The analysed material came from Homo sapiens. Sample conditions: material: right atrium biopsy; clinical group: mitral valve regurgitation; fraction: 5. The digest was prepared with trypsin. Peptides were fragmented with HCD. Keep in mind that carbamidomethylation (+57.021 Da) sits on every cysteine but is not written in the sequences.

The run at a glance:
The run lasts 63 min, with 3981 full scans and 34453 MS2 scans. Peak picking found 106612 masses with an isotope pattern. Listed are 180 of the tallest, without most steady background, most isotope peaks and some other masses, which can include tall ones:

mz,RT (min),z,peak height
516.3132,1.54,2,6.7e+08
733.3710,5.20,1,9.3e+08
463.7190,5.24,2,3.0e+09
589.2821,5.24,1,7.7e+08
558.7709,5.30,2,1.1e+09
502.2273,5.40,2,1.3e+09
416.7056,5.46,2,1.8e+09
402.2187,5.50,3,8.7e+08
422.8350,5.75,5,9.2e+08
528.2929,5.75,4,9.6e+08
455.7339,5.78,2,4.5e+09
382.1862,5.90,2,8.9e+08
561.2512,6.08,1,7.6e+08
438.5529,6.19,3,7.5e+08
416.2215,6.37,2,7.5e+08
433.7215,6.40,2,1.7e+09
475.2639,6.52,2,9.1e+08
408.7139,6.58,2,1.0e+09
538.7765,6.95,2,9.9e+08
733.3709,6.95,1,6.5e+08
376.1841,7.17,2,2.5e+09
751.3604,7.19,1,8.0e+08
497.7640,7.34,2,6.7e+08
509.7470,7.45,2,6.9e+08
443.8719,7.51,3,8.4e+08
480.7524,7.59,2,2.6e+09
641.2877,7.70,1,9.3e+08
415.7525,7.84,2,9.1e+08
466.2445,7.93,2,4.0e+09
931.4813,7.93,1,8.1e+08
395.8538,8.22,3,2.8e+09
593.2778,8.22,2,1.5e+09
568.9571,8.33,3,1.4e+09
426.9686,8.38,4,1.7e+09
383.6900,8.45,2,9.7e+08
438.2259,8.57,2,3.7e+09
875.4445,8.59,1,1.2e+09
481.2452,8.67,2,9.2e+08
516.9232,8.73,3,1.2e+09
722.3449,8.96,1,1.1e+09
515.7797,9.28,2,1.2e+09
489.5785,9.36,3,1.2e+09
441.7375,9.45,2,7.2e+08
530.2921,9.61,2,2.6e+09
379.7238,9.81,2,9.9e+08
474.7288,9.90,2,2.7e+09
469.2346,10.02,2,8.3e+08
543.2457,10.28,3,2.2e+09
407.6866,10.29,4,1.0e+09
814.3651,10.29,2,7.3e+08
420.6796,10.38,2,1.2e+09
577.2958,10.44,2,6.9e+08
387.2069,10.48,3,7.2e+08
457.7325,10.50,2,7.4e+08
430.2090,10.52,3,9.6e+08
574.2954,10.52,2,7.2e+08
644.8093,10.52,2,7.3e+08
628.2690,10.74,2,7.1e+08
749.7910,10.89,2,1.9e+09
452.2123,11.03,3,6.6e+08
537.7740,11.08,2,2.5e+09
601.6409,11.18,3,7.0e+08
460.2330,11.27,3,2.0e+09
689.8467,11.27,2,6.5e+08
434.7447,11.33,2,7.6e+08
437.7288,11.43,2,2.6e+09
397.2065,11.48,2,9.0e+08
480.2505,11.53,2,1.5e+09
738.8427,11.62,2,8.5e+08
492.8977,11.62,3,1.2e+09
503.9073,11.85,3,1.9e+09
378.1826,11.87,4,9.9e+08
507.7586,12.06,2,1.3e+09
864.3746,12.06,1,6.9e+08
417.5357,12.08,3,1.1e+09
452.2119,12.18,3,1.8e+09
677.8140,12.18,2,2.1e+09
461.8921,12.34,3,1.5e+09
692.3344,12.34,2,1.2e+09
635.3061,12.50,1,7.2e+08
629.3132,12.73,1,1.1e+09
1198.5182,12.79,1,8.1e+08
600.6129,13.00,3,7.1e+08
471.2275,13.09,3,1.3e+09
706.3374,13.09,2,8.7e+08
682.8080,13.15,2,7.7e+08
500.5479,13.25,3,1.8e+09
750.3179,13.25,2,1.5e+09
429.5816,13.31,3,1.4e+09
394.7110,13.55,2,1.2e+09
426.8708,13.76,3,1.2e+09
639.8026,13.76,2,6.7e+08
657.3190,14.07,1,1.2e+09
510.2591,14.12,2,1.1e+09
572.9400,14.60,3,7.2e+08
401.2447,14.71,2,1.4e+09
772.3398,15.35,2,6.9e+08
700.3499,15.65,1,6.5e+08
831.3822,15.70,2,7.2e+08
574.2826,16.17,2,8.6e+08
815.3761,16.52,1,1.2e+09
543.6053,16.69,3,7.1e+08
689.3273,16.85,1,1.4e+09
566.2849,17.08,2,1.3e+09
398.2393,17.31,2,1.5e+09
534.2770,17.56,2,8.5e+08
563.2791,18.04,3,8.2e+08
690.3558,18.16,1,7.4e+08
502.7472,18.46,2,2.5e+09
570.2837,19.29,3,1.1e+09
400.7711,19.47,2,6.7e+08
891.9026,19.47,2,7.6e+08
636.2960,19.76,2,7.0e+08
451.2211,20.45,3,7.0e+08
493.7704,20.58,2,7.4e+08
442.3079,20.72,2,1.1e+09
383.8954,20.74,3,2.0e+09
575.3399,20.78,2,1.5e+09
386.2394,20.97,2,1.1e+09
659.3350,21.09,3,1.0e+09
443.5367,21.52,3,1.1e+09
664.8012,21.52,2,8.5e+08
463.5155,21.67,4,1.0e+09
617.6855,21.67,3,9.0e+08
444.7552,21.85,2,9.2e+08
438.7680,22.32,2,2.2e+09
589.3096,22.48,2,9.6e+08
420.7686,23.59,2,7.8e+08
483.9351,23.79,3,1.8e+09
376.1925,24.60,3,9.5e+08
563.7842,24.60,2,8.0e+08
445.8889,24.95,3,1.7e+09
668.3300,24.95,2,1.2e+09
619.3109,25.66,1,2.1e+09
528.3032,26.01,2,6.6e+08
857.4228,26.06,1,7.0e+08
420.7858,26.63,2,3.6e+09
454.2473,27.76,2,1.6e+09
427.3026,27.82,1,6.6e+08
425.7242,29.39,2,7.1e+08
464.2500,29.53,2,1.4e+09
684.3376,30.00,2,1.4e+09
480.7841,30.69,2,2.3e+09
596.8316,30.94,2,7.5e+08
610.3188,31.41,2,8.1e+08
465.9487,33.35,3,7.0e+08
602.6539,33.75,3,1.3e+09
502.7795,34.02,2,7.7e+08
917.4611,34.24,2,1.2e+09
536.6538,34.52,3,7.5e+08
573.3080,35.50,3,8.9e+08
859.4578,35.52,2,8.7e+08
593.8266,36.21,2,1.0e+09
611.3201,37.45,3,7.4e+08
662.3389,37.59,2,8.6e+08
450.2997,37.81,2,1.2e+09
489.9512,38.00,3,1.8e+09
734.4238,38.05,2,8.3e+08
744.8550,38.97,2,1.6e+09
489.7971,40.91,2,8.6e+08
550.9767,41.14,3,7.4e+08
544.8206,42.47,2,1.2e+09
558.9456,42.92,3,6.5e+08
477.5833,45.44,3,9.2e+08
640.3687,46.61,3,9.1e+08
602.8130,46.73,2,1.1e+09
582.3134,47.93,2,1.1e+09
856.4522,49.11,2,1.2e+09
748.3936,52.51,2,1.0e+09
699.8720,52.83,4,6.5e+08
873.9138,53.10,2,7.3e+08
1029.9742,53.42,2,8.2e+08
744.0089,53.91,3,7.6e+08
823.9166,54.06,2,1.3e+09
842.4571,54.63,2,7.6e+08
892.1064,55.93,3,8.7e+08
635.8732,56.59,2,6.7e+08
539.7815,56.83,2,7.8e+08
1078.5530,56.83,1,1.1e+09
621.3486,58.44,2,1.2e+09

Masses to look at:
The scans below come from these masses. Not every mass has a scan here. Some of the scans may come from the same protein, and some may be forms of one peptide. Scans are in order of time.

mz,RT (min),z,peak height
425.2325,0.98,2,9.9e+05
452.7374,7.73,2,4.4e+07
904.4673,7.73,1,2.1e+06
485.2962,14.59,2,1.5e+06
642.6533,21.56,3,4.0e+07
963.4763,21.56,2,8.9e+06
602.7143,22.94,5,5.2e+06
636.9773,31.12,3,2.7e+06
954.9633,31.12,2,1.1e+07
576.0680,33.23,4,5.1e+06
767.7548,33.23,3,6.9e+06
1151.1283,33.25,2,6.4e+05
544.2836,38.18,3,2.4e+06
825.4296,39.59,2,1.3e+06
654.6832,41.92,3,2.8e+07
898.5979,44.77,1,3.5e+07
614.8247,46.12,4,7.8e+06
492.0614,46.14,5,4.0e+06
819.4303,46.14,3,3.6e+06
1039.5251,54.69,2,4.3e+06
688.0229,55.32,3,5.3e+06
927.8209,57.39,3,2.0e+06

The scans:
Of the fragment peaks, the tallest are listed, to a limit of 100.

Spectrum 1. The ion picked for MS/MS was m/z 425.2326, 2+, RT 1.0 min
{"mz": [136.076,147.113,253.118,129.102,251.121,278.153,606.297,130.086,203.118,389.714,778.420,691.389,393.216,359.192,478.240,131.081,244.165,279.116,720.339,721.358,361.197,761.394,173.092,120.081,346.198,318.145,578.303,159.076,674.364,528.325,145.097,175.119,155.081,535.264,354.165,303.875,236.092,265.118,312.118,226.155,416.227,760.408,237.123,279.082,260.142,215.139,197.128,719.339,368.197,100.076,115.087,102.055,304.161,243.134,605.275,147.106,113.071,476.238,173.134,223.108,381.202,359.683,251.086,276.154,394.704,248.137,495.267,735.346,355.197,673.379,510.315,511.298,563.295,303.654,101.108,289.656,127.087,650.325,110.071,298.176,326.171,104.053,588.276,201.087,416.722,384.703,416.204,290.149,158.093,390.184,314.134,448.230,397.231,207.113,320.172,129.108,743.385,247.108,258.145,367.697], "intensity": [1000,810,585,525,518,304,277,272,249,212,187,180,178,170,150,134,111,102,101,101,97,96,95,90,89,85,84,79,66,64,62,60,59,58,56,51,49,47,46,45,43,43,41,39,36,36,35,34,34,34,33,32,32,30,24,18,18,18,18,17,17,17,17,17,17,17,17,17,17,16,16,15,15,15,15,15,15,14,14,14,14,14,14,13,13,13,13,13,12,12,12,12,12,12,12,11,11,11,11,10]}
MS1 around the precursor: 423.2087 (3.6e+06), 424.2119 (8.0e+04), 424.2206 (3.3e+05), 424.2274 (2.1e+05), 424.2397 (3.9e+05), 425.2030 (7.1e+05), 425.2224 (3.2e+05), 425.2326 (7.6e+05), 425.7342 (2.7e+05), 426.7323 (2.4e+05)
Peaks accounted for:
ion	m/z
y1	147.113
y2	244.165
y4	528.325
y5	691.389
y5++	346.198
y6	778.420
y6++	389.714
b2	159.076
b4	478.240
b5	606.297
b5++	303.654
y1-H2O	129.102
y1-NH3	130.086
y2-H2O	226.155
y3-NH3	355.197
y4-H2O	510.315
y4-NH3	511.298
y5-NH3	674.364
y6-H2O	760.408
y6-NH3	761.394
y6-NH3++	381.202
a2	131.081
a5	578.303
prec-H2O++	416.227
prec-NH3++	416.722
internal-YR	320.172
internal-YRQ	448.230
internal-SYRQ	535.264
immonium K	101.108
immonium Y	136.076
Rank 1: ASYRQPK
Probability correct: 0.99
Protein: Serine/threonine-protein kinase Nek9 (NEK9, Q8TD19)

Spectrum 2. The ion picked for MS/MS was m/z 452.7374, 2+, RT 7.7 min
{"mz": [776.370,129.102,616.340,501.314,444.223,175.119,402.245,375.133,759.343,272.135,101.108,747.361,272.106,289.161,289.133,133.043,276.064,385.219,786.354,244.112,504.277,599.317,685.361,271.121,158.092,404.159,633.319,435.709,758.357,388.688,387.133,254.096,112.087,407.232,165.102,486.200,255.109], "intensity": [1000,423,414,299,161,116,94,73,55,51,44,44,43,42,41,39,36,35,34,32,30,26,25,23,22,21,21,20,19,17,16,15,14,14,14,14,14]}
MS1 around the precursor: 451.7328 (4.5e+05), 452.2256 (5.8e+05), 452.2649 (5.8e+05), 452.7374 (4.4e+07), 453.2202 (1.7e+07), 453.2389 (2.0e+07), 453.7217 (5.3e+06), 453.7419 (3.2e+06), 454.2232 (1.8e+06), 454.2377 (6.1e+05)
Peaks accounted for:
ion	m/z
y1	175.119
y2	289.161
y3	402.245
y4	501.314
y5	616.340
y6	776.370
y6++	388.688
b2	289.133
b3	404.159
y1-NH3	158.092
y2-NH3	272.135
y3-NH3	385.219
y5-NH3	599.317
y6-H2O	758.357
y6-NH3	759.343
b2-H2O	271.121
b2-NH3	272.106
b3-NH3	387.133
b4-NH3	486.200
a1	101.108
prec-NH3++	444.223
internal-CD	276.064
internal-CDV	375.133
immonium R-NH3	112.087
immonium C(cam)	133.043
Rank 1: KCDVLNR
Probability correct: 0.99
Protein: Isoamyl acetate-hydrolyzing esterase 1 homolog (IAH1, Q2TAA2)

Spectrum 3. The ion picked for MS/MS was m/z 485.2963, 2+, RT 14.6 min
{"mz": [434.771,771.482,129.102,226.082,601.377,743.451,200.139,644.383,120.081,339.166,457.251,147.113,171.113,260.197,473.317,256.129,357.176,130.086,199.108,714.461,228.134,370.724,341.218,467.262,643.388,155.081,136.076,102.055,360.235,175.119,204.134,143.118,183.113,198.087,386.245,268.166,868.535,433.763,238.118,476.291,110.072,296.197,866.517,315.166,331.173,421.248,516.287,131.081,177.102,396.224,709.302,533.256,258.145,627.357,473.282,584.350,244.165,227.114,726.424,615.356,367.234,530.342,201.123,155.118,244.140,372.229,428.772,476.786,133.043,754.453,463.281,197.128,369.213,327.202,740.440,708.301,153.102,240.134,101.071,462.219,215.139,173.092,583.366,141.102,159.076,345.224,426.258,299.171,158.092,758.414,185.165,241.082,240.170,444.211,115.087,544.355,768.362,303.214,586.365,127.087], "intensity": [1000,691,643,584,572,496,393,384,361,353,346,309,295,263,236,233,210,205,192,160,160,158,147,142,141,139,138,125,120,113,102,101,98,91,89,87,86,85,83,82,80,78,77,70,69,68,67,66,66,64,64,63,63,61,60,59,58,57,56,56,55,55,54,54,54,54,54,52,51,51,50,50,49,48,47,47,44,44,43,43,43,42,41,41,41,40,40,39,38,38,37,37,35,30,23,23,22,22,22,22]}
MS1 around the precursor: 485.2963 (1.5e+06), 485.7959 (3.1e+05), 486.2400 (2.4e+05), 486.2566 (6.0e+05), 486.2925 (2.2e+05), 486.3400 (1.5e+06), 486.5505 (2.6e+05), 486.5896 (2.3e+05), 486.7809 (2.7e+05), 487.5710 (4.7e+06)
Peaks accounted for:
ion	m/z
y1	147.113
y2	303.214
y3	360.235
y4	473.317
y5	601.377
y6	714.461
y7	771.482
y7++	386.245
y8	868.535
y8++	434.771
b2	199.108
b3	256.129
b4	369.213
y1-H2O	129.102
y1-NH3	130.086
y5-NH3	584.350
y7-NH3	754.453
y8-NH3++	426.258
b3-H2O	238.118
a2	171.113
a3	228.134
a4	341.218
prec-H2O++	476.291
prec-NH3++	476.786
internal-PGI	268.166
internal-GIQ	299.171
internal-PGIQ	396.224
immonium Q	101.071
Rank 1: TPGIQIGRK
Probability correct: 0.99
Protein: Medium-chain specific acyl-CoA dehydrogenase, mitochondrial (ACADM, P11310)

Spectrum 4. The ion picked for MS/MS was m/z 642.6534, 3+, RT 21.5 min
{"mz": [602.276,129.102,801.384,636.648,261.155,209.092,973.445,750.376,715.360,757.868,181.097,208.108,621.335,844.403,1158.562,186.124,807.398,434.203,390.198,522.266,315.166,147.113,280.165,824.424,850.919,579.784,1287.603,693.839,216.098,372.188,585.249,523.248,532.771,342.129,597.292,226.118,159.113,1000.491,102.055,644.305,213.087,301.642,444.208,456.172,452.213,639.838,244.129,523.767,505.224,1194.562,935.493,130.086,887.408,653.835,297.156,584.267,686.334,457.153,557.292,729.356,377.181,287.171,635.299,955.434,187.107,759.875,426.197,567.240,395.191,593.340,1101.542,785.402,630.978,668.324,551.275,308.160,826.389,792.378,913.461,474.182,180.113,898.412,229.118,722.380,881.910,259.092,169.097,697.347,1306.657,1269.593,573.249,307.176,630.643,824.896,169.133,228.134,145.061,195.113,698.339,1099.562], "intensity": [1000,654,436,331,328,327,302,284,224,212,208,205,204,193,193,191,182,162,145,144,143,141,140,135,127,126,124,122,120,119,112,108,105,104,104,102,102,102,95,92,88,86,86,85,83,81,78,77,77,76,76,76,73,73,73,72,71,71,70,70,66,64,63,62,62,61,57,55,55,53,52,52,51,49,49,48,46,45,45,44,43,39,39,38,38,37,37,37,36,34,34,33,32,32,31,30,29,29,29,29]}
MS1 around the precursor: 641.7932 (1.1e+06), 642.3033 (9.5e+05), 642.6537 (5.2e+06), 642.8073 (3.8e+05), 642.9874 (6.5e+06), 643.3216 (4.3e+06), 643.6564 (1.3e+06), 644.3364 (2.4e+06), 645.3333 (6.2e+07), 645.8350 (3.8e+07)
Peaks accounted for:
ion	m/z
y1	147.113
y2	261.155
y3	390.198
y4	505.224
y5	602.276
y5++	301.642
y6	715.360
y7	844.403
y8	973.445
y9	1101.542
y9++	551.275
y10	1158.562
y10++	579.784
y11	1287.603
y11++	644.305
y12++	693.839
y13++	729.356
y14++	757.868
y15++	801.384
y16++	850.919
b2	226.118
y1-H2O	129.102
y1-NH3	130.086
y2-NH3	244.129
y3-H2O	372.188
y5-H2O	584.267
y5-NH3	585.249
y6-H2O	697.347
y6-NH3	698.339
y7-H2O	826.389
y8-H2O	955.434
y11-H2O	1269.593
y11-H2O++	635.299
y15-H2O++	792.378
b2-H2O	208.108
b2-NH3	209.092
b3-H2O	307.176
b3-NH3	308.160
b4-NH3	395.191
b5-NH3	452.213
b6-H2O	522.266
b6-NH3	523.248
b7-H2O	621.335
b8-H2O	750.376
b9-H2O	807.398
b10-H2O	935.493
b11-H2O++	532.771
b12-NH3	1194.562
b12-H2O++	597.292
b13-H2O	1306.657
b13-H2O++	653.835
b15-H2O++	759.875
b17-NH3++	881.910
prec-H2O+++	636.648
internal-SG	145.061
internal-VS-CO	159.113
internal-VS-H2O	169.097
internal-GK	186.124
internal-VS	187.107
internal-PD	213.087
internal-SGA	216.098
internal-GAV	228.134
internal-VE	229.118
internal-EE	259.092
internal-EGK-H2O	297.156
internal-EGK	315.166
internal-PDE	342.129
internal-EGKE	444.208
internal-PDEN	456.172
immonium E	102.055
Rank 1: QPVSGAVEGKEELPDENK
Probability correct: 0.99
Protein: Caveolae-associated protein 2 (CAVIN2, O95810)

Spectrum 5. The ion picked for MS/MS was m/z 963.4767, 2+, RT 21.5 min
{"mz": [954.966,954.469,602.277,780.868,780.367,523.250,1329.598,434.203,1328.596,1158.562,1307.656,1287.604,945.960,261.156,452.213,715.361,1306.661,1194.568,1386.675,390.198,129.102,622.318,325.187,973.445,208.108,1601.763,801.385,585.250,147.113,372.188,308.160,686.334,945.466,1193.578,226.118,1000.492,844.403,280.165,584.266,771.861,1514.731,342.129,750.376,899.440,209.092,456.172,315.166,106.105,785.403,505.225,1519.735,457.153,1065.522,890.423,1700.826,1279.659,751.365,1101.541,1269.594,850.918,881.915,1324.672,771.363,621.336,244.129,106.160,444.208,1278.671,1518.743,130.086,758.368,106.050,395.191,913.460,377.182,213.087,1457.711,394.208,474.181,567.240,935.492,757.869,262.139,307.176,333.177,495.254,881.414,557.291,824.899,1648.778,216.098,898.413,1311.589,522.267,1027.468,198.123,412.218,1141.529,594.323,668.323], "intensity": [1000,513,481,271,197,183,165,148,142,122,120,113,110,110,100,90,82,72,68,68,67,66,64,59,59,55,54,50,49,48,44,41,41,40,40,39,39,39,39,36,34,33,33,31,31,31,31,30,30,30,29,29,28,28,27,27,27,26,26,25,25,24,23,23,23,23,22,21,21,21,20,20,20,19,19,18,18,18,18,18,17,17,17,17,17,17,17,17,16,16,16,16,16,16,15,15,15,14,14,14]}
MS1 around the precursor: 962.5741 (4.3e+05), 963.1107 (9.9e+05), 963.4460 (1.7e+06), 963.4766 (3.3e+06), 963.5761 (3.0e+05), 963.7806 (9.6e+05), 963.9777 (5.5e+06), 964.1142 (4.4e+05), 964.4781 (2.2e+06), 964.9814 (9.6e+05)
Same neutral mass as scan 4, in a different charge state and at about the same time. Recurring here: scan 4's y7, y8, y9, y10, y11, y14++, y15++ and y16++.
Peaks accounted for:
ion	m/z
y1	147.113
y2	261.156
y3	390.198
y4	505.225
y5	602.277
y6	715.361
y7	844.403
y8	973.445
y9	1101.541
y10	1158.562
y11	1287.604
y12	1386.675
y13	1457.711
y14	1514.731
y14++	757.869
y15	1601.763
y15++	801.385
y16	1700.826
y16++	850.918
y17++	899.440
b2	226.118
b3	325.187
b4	412.218
b13	1324.672
b17++	890.423
y1-H2O	129.102
y1-NH3	130.086
y2-NH3	244.129
y3-H2O	372.188
y5-H2O	584.266
y5-NH3	585.250
y10-NH3	1141.529
y11-H2O	1269.594
b2-H2O	208.108
b2-NH3	209.092
b3-H2O	307.176
b3-NH3	308.160
b4-H2O	394.208
b4-NH3	395.191
b5-NH3	452.213
b6-H2O	522.267
b6-NH3	523.250
b7-H2O	621.336
b7-NH3	622.318
b8-H2O	750.376
b8-NH3	751.365
b10-H2O	935.492
b11-NH3	1065.522
b12-H2O	1193.578
b12-NH3	1194.568
b13-H2O	1306.661
b13-NH3	1307.656
b15-H2O	1518.743
b15-NH3	1519.735
b16-NH3	1648.778
b17-H2O++	881.414
b17-NH3++	881.915
a2	198.123
prec-H2O++	954.469
prec-NH3++	954.966
internal-PD	213.087
internal-SGA	216.098
internal-EGK	315.166
internal-PDE	342.129
internal-EGKE	444.208
internal-PDEN	456.172
y14++ iso1	758.368
Rank 1: QPVSGAVEGKEELPDENK
Probability correct: 0.99
Protein: Caveolae-associated protein 2 (CAVIN2, O95810)

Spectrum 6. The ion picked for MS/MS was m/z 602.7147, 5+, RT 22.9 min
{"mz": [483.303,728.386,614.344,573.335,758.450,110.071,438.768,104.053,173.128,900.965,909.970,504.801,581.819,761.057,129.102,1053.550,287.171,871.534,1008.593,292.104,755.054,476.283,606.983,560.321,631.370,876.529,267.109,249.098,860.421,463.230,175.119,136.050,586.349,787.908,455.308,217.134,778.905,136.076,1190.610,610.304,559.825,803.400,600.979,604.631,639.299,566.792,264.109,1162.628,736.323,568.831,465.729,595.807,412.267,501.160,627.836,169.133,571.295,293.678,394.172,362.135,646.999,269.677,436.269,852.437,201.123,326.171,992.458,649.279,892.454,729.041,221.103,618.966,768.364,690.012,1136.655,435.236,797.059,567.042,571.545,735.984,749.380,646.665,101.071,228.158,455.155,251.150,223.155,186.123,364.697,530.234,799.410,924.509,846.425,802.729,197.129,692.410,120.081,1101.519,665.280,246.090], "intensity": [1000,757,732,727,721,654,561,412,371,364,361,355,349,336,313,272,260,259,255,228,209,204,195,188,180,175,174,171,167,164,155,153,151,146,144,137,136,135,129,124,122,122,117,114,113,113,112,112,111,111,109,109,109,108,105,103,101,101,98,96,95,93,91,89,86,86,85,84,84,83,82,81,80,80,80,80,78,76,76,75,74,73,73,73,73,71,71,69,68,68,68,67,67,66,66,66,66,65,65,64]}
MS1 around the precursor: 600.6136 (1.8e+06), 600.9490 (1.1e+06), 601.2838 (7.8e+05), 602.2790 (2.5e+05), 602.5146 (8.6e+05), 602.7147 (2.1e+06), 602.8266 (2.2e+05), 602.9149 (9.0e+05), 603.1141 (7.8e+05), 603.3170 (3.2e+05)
Peaks accounted for:
ion	m/z
y1	175.119
y4	476.283
y5	573.335
y5++	287.171
y7	758.450
y8	871.534
y8++	436.269
y9	1008.593
y9++	504.801
y10	1136.655
y10++	568.831
y15++	787.908
y17++	909.970
y17+++	606.983
y21+++	761.057
b4	412.267
b5	483.303
b6	614.344
b7	728.386
b7++	364.697
b9	924.509
b10	1053.550
b11	1190.610
b11++	595.807
b16++	803.400
b17++	860.421
y3-H2O++	186.123
y10-H2O++	559.825
y10-NH3++	560.321
y15-H2O++	778.905
y16-H2O++	852.437
y17-H2O++	900.965
b2-NH3++	120.081
b19-NH3++	992.458
a5	455.308
a6	586.349
internal-PV-CO	169.133
internal-PV	197.129
internal-HI-CO	223.155
internal-MN	246.090
internal-EH-H2O	249.098
internal-HI	251.150
internal-EH	267.109
internal-PVE	326.171
internal-PVEH	463.230
internal-PFGGGN	530.234
immonium Q	101.071
immonium M	104.053
immonium H	110.071
Rank 1: VRGVAMNPVEHPFGGGNH(+15.99)QHIGKPSTIR isolated at M+1
Probability correct: 0.98
Protein: Large ribosomal subunit protein uL2 (RPL8, P62917)

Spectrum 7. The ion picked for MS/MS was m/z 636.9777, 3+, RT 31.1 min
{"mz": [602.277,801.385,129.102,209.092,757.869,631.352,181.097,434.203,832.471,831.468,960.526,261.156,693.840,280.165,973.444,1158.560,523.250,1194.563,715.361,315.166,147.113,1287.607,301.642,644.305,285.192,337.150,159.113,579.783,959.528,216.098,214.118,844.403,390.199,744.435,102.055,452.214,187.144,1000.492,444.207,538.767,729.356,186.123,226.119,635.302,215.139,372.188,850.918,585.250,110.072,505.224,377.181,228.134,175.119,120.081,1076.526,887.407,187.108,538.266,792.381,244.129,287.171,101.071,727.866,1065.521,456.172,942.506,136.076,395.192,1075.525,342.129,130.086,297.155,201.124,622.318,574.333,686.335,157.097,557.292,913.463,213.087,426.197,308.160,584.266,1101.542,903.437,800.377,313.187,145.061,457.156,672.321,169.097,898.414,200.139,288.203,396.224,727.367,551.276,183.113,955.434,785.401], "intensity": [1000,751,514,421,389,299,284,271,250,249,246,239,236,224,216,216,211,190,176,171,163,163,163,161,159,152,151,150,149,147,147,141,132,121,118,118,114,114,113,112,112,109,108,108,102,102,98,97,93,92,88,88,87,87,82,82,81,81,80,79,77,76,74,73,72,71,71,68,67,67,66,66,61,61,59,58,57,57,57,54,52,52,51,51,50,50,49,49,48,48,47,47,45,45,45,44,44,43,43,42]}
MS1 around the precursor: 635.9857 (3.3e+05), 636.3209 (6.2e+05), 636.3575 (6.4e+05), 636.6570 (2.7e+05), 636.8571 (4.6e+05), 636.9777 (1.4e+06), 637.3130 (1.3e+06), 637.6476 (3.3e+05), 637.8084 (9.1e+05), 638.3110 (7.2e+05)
Against scan 4, the neutral mass is about 17.03 Da lighter. The peaks in common include that scan's y10++, y11, y11++, y12++, y13++, y14++, y15++ and y16++. Shifted by that mass: scan 4's b2 to 209.092.
Peaks accounted for:
ion	m/z
y1	147.113
y2	261.156
y3	390.199
y4	505.224
y5	602.277
y5++	301.642
y6	715.361
y7	844.403
y8	973.444
y9	1101.542
y9++	551.276
y10	1158.560
y10++	579.783
y11	1287.607
y11++	644.305
y12++	693.840
y13++	729.356
y14++	757.869
y15++	801.385
y16++	850.918
b2	209.092
b3	308.160
b4	395.192
b5	452.214
b6	523.250
b7	622.318
b11	1065.521
b12	1194.563
y1-H2O	129.102
y1-NH3	130.086
y2-NH3	244.129
y3-H2O	372.188
y5-H2O	584.266
y5-NH3	585.250
y8-H2O	955.434
y11-H2O++	635.302
y15-H2O++	792.381
b4-H2O	377.181
b5-H2O	434.203
a2	181.097
a3	280.165
internal-SG	145.061
internal-VS-CO	159.113
internal-VS-H2O	169.097
internal-GK	186.123
internal-VS	187.108
internal-PD	213.087
internal-SGA	216.098
internal-GAV	228.134
internal-EGK-H2O	297.155
internal-EGK	315.166
internal-PDE	342.129
internal-EGKE	444.207
internal-PDEN	456.172
immonium Q	101.071
immonium E	102.055
Rank 1: (-17.03)-QPVSGAVEGKEELPDENK
Probability correct: 0.99
Protein: Caveolae-associated protein 2 (CAVIN2, O95810)

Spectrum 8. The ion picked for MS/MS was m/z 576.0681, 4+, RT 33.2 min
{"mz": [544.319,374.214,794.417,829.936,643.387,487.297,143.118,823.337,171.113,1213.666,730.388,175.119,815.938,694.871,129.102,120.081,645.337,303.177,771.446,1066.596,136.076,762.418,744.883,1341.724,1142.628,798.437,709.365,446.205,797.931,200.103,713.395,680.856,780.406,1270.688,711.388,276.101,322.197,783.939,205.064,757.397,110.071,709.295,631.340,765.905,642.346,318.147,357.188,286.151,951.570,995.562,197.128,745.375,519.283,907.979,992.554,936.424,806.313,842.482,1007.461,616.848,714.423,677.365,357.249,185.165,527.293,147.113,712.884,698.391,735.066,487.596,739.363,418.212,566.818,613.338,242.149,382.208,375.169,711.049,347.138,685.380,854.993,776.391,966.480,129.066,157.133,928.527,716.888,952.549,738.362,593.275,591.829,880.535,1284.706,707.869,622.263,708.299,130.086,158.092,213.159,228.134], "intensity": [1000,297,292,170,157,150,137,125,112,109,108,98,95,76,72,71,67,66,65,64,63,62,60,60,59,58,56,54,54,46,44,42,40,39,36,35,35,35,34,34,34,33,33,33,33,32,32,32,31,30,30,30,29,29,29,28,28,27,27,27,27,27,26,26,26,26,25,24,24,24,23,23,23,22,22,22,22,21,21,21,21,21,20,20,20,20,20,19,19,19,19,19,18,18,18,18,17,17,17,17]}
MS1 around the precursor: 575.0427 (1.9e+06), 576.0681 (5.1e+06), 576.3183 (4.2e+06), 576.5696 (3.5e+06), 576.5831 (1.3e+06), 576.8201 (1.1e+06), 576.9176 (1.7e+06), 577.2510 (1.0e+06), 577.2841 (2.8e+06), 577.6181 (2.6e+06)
Peaks accounted for:
ion	m/z
y1	175.119
y2	303.177
y3	374.214
y4	487.297
y5	544.319
y6	643.387
y6++	322.197
y7	714.423
y8	771.446
y9	842.482
y17++	854.993
y18++	928.527
y20++	992.554
y21+++	711.049
b2	171.113
b3	318.147
b4	375.169
b5	446.205
b6	593.275
b7	708.299
b12++	645.337
b13++	694.871
b14++	730.388
b15++	765.905
b16++	794.417
b17++	829.936
b19++	907.979
y1-NH3	158.092
y2-NH3	286.151
y3-NH3	357.188
y5-NH3	527.293
y11-NH3	995.562
b5-CH4SO	382.208
b15-NH3++	757.397
a2	143.118
a5	418.212
internal-GA	129.066
internal-PV	197.128
internal-AQ	200.103
internal-M(+15.99)G	205.064
internal-GAV	228.134
internal-VAA	242.149
internal-AM(+15.99)G	276.101
internal-AM(+15.99)GA	347.138
immonium F	120.081
y21+++ iso1	711.388
Rank 1: VAM(+15.99)GAFDKTRPVVAAGAVGLAQR
Probability correct: 0.99
Protein: Medium-chain specific acyl-CoA dehydrogenase, mitochondrial (ACADM, P11310)

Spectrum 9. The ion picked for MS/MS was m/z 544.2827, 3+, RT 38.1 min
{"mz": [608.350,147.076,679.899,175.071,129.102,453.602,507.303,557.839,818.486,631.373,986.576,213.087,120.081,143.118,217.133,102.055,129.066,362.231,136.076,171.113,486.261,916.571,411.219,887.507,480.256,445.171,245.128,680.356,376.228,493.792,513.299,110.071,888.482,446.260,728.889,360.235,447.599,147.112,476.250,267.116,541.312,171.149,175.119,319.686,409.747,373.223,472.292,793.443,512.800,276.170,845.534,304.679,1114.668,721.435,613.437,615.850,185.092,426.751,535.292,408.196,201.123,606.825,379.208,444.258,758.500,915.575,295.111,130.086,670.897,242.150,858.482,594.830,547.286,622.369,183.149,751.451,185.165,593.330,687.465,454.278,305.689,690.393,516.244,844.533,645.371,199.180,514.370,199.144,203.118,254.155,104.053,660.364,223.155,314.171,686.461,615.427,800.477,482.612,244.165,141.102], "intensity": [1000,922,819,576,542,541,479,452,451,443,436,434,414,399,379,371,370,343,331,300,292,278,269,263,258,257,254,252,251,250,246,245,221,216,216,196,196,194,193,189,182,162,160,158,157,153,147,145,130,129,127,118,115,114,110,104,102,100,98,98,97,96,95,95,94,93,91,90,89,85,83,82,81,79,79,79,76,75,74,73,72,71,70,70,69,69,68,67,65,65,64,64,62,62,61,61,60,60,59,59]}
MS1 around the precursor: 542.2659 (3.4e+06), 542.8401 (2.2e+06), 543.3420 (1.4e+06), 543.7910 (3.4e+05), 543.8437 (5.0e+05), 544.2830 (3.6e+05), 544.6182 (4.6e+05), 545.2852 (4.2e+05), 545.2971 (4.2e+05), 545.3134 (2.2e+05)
Peaks accounted for:
ion	m/z
y1	147.112
y3	360.235
y4	507.303
y4++	254.155
y5	608.350
y5++	304.679
y6	721.435
y7	818.486
y7++	409.747
y10++	606.825
y11++	680.356
y12++	728.889
y12+++	486.261
b2	175.071
b5	547.286
y1-H2O	129.102
y1-NH3	130.086
y7-H2O	800.477
y8-H3PO4	887.507
y8-H3PO4++	444.258
y9-H3PO4	986.576
y9-H3PO4++	493.792
y10-H3PO4	1114.668
y10-H3PO4++	557.839
y11-H3PO4++	631.373
y12-H3PO4++	679.899
a2	147.076
internal-SP	185.092
internal-PF-CO	217.133
internal-PF	245.128
internal-FK	276.170
internal-PFK	373.223
internal-PFKV	472.292
immonium F	120.081
Rank 1: SSPFKVS(+79.97)PLTFGRK
Probability correct: 0.99
Protein: Caveolae-associated protein 2 (CAVIN2, O95810)

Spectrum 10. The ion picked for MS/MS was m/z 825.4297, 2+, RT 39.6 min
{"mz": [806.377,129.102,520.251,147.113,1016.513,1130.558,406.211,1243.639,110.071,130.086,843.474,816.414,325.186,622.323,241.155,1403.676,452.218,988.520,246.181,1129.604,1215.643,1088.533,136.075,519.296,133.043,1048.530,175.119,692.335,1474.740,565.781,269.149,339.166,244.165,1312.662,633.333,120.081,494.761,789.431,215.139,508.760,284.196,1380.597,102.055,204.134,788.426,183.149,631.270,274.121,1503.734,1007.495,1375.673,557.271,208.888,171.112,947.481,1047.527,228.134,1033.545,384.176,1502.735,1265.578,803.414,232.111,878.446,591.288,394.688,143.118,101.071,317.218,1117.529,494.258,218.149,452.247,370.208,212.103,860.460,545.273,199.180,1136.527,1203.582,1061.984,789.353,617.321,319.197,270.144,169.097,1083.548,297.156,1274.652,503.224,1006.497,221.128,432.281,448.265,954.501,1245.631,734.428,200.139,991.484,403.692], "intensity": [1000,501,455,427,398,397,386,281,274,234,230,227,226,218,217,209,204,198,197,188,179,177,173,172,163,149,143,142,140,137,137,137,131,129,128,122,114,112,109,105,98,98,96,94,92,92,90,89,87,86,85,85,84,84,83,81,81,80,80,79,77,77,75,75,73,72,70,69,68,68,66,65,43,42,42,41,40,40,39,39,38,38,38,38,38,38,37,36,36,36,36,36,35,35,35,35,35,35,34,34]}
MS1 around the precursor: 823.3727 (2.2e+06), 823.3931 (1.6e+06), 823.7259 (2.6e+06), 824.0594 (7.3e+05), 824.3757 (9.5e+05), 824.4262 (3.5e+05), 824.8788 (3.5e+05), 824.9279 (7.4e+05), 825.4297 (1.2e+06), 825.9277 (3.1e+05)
Peaks accounted for:
ion	m/z
y1	147.113
y2	246.181
y3	406.211
y4	519.296
y5	633.333
y7	843.474
y10	1129.604
b4	520.251
b5	591.288
b6	692.335
b7	806.377
b7++	403.692
b8++	452.218
b9	1016.513
b9++	508.760
b10	1130.558
b10++	565.781
b11	1243.639
b11++	622.323
b12	1403.676
b13	1502.735
y1-H2O	129.102
y1-NH3	130.086
y13-H2O	1474.740
b4-NH3	503.224
b7-NH3	789.353
b7-H2O++	394.688
b10-NH3++	557.271
a9	988.520
a11	1215.643
a12	1375.673
prec-NH3++	816.414
internal-LN-CO	200.139
internal-NP	212.103
internal-LN	228.134
internal-LC	274.121
internal-NPL	325.186
immonium F	120.081
immonium C(cam)	133.043
b13 iso1	1503.734
Rank 1: RTFDATNPLNLCVK isolated at M+1
Probability correct: 0.99
Protein: Serine/threonine-protein kinase Nek9 (NEK9, Q8TD19)

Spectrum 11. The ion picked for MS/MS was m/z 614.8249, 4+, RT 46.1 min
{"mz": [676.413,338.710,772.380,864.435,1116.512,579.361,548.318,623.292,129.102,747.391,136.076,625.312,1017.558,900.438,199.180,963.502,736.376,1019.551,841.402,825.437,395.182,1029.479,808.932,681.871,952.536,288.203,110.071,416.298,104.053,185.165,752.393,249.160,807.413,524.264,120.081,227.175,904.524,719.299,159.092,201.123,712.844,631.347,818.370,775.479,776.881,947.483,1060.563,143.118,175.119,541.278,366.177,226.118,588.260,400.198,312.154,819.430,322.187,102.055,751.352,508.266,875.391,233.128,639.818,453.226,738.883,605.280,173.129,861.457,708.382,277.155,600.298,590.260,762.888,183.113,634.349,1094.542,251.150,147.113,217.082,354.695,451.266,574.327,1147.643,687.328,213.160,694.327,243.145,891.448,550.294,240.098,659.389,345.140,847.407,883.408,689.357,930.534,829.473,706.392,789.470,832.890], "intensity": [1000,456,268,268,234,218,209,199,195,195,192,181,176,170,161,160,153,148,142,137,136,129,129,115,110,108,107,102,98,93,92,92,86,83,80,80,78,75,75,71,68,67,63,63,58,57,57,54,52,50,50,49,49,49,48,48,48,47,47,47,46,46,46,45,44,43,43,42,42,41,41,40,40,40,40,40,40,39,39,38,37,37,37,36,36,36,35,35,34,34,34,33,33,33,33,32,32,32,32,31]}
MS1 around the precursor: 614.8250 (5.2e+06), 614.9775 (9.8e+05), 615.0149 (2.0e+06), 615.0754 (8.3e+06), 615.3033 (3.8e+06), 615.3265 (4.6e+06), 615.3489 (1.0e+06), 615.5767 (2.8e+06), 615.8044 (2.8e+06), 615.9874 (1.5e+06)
Peaks accounted for:
ion	m/z
y1	147.113
y3	416.298
y4	579.361
y5	676.413
y5++	338.710
y6	775.479
y7	904.524
y8	1019.551
y9	1147.643
y9++	574.327
y10++	631.347
y11++	681.871
y12++	747.391
y14++	825.437
b3	395.182
b4	508.266
b5	623.292
b6	736.376
b7	807.413
b8	864.435
b9	963.502
b10	1094.542
b14++	776.881
b15++	841.402
y1-H2O	129.102
y5-NH3	659.389
y12-NH3++	738.883
b5-H2O	605.280
b15-NH3++	832.890
a6	708.382
prec+++	819.430
internal-NK	243.145
internal-YL-CO	249.160
internal-HL	251.150
internal-YL	277.155
internal-AHL	322.187
internal-HLD	366.177
immonium E	102.055
immonium M	104.053
immonium H	110.071
immonium Y	136.076
immonium W	159.092
Rank 1: WAHLDIAGVMTNKDEVPYLRK
Probability correct: 0.99
Protein: Cytosol aminopeptidase (LAP3, P28838)

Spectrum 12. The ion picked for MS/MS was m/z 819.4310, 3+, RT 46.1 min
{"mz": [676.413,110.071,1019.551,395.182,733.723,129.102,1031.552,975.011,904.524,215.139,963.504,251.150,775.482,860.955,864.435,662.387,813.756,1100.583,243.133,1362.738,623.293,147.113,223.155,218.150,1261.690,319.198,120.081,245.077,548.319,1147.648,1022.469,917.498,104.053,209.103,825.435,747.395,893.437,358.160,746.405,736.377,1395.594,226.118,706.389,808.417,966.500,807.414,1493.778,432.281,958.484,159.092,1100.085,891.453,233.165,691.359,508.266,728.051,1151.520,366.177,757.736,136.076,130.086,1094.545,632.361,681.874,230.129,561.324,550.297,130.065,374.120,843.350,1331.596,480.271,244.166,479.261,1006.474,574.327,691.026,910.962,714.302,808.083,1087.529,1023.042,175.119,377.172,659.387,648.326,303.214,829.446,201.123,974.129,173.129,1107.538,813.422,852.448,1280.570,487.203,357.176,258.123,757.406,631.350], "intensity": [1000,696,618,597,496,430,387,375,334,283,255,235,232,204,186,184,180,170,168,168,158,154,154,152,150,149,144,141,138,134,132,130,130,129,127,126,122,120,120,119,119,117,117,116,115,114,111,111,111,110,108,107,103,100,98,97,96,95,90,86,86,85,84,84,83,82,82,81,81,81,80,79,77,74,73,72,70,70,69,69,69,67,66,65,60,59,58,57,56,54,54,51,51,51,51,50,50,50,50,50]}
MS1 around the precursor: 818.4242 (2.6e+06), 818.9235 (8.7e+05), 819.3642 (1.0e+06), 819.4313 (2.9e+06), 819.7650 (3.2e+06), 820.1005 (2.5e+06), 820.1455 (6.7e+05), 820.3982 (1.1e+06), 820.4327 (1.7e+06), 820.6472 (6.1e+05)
The same neutral mass as scan 11, in a different charge state and at about the same time. The peaks in common include scan 11's y7, y8, y9, y9++, y10++, y11++, y12++ and y14++.
Peaks accounted for:
ion	m/z
y1	147.113
y2	303.214
y5	676.413
y6	775.482
y7	904.524
y8	1019.551
y9	1147.648
y9++	574.327
y10	1261.690
y10++	631.350
y11	1362.738
y11++	681.874
y12	1493.778
y12++	747.395
y14++	825.435
y15++	860.955
y16++	917.498
y17++	975.011
y18++	1031.552
y19++	1100.085
y19+++	733.723
y20+++	757.406
b2	258.123
b3	395.182
b4	508.266
b5	623.293
b6	736.377
b7	807.414
b8	864.435
b9	963.504
b10	1094.545
y1-H2O	129.102
y1-NH3	130.086
y5-NH3	659.387
y15-NH3++	852.448
y17-NH3++	966.500
y18-NH3++	1023.042
b3-H2O	377.172
a2	230.129
a4	480.271
prec-H2O+++	813.422
prec-NH3+++	813.756
internal-AH	209.103
internal-HL-CO	223.155
internal-DE	245.077
internal-HL	251.150
internal-DIAG	357.176
internal-HLD	366.177
internal-HLDI	479.261
immonium M	104.053
immonium H	110.071
immonium Y	136.076
immonium W	159.092
y20+++ iso1	757.736
b7 iso1	808.417
y19++ iso1	1100.583
Rank 1: WAHLDIAGVMTNKDEVPYLRK
Probability correct: 0.98
Protein: Cytosol aminopeptidase (LAP3, P28838)
Likely co-fragmented peptide: LEDEEEM(+15.99)NAELTAK, charge 2, m/z 819.36; its peaks: y2 218.150, b2 243.133, y3 319.198, b3 358.160, y4 432.281, b4 487.203, y5 561.324, y6 632.361, y7 746.405, y8 893.437, y10 1151.520, y11 1280.570, y12 1395.594

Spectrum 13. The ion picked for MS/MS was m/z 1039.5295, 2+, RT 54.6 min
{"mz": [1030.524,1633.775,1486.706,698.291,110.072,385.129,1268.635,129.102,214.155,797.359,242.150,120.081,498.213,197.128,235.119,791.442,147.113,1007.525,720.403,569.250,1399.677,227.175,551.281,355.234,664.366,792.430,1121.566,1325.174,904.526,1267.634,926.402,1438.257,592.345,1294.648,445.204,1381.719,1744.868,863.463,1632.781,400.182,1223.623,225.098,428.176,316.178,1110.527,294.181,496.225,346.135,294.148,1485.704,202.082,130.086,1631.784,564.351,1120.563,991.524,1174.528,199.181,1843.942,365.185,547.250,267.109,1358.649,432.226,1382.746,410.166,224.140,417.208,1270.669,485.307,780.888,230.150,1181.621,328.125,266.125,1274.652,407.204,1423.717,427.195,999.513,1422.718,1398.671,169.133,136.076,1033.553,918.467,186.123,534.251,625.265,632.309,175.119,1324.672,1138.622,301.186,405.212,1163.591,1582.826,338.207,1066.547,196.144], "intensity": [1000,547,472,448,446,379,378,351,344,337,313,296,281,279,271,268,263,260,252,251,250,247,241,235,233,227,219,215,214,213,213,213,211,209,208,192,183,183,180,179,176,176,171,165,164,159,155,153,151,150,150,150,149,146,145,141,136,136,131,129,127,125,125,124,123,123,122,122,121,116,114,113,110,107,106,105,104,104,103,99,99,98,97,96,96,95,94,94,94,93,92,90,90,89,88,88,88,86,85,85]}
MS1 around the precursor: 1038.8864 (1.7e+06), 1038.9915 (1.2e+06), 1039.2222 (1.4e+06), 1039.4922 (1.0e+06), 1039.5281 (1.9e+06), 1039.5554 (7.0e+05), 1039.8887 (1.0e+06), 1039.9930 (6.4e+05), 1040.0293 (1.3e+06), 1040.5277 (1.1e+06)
Peaks accounted for:
ion	m/z
y1	147.113
y2	294.148
y3	365.185
y4	496.225
y5	625.265
y10	1174.528
y12	1358.649
y13	1486.706
b2	227.175
b5	592.345
b6	720.403
b7	791.442
b8	904.526
b10	1138.622
b12	1382.746
b14	1582.826
y1-H2O	129.102
y1-NH3	130.086
y2-CH4SO	230.150
y3-CH4SO	301.186
y4-CH4SO	432.226
y6-CH4SO	632.309
y10-CH4SO	1110.527
y11-CH4SO	1223.623
y12-CH4SO	1294.648
y13-CH4SO	1422.718
a2	199.181
a5	564.351
prec-CH4SO++	1007.525
prec-H2O++	1030.524
immonium H	110.072
immonium F	120.081
y13-CH4SO iso1	1423.717
Rank 1: LLVEHQAISFMLAEMAM(+15.99)K
Probability correct: 0.99
Protein: Medium-chain specific acyl-CoA dehydrogenase, mitochondrial (ACADM, P11310)
Likely co-fragmented peptide: GSSNVFSMFEQAQIQEFK, charge 2, m/z 1038.99; its peaks: y2 294.181, b4 346.135, b5 445.204, y4 551.281, y5 664.366, y6 792.430, y7 863.463, y8 991.524, y9 1120.563, y10 1267.634, y11 1398.671, y12 1485.704, y13 1632.781

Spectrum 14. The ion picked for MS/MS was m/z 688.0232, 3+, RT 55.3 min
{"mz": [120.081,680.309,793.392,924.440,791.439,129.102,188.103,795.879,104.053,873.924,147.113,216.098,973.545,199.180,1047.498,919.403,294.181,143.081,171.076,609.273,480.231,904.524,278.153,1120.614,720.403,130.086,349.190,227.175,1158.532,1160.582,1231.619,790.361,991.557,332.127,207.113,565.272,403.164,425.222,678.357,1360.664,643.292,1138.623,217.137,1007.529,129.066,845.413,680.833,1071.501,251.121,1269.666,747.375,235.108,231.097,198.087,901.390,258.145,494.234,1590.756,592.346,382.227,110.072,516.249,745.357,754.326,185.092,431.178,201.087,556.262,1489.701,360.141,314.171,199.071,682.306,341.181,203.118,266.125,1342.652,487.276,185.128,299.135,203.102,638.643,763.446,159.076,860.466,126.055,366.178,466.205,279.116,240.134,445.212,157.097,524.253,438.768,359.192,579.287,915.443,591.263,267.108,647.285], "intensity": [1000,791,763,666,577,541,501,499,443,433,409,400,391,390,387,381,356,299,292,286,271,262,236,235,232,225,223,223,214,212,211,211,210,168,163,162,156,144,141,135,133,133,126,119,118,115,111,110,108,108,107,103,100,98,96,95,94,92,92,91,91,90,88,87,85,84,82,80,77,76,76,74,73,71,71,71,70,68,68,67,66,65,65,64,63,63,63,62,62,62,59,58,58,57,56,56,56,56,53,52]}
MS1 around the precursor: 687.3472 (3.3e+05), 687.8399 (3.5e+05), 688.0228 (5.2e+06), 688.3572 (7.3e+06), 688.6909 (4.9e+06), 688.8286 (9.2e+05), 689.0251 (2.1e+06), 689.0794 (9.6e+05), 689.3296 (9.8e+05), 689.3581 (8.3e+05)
Compared with scan 13, this peptide measures about 16.00 Da lighter. The peaks in common include that scan's b2, b5, b6, b7, b8, b10 and y1. Shifted by that mass: that scan's y2 to 278.153, y3 to 349.190, y4 to 480.231, y5 to 609.273, y10 to 1158.532.
Peaks accounted for:
ion	m/z
y1	147.113
y2	278.153
y3	349.190
y4	480.231
y5	609.273
y6	680.309
y7	793.392
y8	924.440
y9	1071.501
y10	1158.532
y12	1342.652
b2	227.175
b5	592.346
b6	720.403
b7	791.439
b8	904.524
b9	991.557
b10	1138.623
b11	1269.666
y1-H2O	129.102
y1-NH3	130.086
y5-H2O	591.263
y14-NH3	1590.756
y14-NH3++	795.879
b9-H2O	973.545
b9-H2O++	487.276
b10-H2O	1120.614
a2	199.180
a7	763.446
internal-AI	185.128
internal-AE	201.087
internal-SF-CO	207.113
internal-SF	235.108
internal-FM-CO	251.121
internal-HQ	266.125
internal-EH	267.108
internal-FM	279.116
internal-LAE	314.171
internal-AEM	332.127
internal-VEH	366.178
internal-AEMA	403.164
internal-MLAE	445.212
internal-EHQA	466.205
internal-VEHQ	494.234
immonium M	104.053
immonium H	110.072
immonium F	120.081
Rank 1: LLVEHQAISFMLAEMAMK
Probability correct: 0.99
Protein: Medium-chain specific acyl-CoA dehydrogenase, mitochondrial (ACADM, P11310)
Likely co-fragmented peptide: NTTGVTEEALKEFSMMFK, charge 3, m/z 688.33; its peaks: b2 216.098, y2 294.181, y3 425.222, y4 556.262, y5 643.292, y6 790.361, y7 919.403, y8 1047.498, y9 1160.582, y10 1231.619, y11 1360.664, y12 1489.701

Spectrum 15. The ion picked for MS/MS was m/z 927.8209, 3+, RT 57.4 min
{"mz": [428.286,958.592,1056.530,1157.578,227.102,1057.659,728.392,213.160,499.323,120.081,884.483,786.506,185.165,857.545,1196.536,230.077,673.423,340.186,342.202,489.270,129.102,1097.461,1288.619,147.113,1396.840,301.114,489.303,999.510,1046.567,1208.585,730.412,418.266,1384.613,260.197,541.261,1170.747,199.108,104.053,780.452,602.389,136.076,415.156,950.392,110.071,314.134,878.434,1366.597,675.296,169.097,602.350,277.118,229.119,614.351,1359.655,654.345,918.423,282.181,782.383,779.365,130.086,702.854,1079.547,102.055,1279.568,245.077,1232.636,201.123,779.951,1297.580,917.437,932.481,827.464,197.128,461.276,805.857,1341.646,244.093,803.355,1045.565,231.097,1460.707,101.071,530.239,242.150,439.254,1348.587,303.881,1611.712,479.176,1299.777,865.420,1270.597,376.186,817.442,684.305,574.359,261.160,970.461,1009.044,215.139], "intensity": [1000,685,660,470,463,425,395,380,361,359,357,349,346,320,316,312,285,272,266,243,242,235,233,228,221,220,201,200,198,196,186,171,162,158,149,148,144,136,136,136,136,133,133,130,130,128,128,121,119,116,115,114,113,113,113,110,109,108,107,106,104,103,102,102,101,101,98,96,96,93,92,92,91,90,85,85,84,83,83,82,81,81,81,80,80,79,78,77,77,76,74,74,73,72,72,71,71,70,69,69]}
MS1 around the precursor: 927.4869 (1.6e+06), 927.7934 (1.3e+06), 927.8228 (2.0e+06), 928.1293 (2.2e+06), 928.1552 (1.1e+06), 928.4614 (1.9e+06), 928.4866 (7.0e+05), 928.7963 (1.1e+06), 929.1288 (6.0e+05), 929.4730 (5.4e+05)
Peaks accounted for: nothing assigned
Rank 1: none found

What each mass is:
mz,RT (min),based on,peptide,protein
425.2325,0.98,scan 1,ASYRQPK,NEK9
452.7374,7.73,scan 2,KCDVLNR,IAH1
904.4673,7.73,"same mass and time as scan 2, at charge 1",KCDVLNR,IAH1
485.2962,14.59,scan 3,TPGIQIGRK,ACADM
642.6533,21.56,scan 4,QPVSGAVEGKEELPDENK,CAVIN2
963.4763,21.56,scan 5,QPVSGAVEGKEELPDENK,CAVIN2
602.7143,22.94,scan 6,VRGVAMNPVEHPFGGGNH(+15.99)QHIGKPSTIR isolated at M+1,RPL8
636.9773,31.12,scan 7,(-17.03)-QPVSGAVEGKEELPDENK,CAVIN2
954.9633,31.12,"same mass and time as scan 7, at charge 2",(-17.03)-QPVSGAVEGKEELPDENK,CAVIN2
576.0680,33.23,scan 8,VAM(+15.99)GAFDKTRPVVAAGAVGLAQR,ACADM
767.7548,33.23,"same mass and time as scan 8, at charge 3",VAM(+15.99)GAFDKTRPVVAAGAVGLAQR,ACADM
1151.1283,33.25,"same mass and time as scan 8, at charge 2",VAM(+15.99)GAFDKTRPVVAAGAVGLAQR,ACADM
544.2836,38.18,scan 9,SSPFKVS(+79.97)PLTFGRK,CAVIN2
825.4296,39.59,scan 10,RTFDATNPLNLCVK isolated at M+1,NEK9
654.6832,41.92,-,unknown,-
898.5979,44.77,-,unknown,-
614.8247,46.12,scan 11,WAHLDIAGVMTNKDEVPYLRK,LAP3
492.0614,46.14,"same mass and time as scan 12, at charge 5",WAHLDIAGVMTNKDEVPYLRK,LAP3
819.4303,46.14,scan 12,WAHLDIAGVMTNKDEVPYLRK,LAP3
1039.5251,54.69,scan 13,LLVEHQAISFMLAEMAM(+15.99)K,ACADM
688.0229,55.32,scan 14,LLVEHQAISFMLAEMAMK,ACADM
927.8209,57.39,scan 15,unknown,-

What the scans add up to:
- Scans 1 and 10: 2 peptides of Serine/threonine-protein kinase Nek9 (NEK9, Q8TD19). These scans cover residues 249-262 and 412-418 of its 979 residues.
- Scans 3, 8, 13 and 14: 3 peptides of Medium-chain specific acyl-CoA dehydrogenase, mitochondrial (ACADM, P11310). These scans cover residues 228-236, 272-294 and 312-329 of its 421 residues.
- Scans 4, 5, 7 and 9: 2 peptides of Caveolae-associated protein 2 (CAVIN2, O95810). These scans cover residues 174-191 and 287-300 of its 425 residues.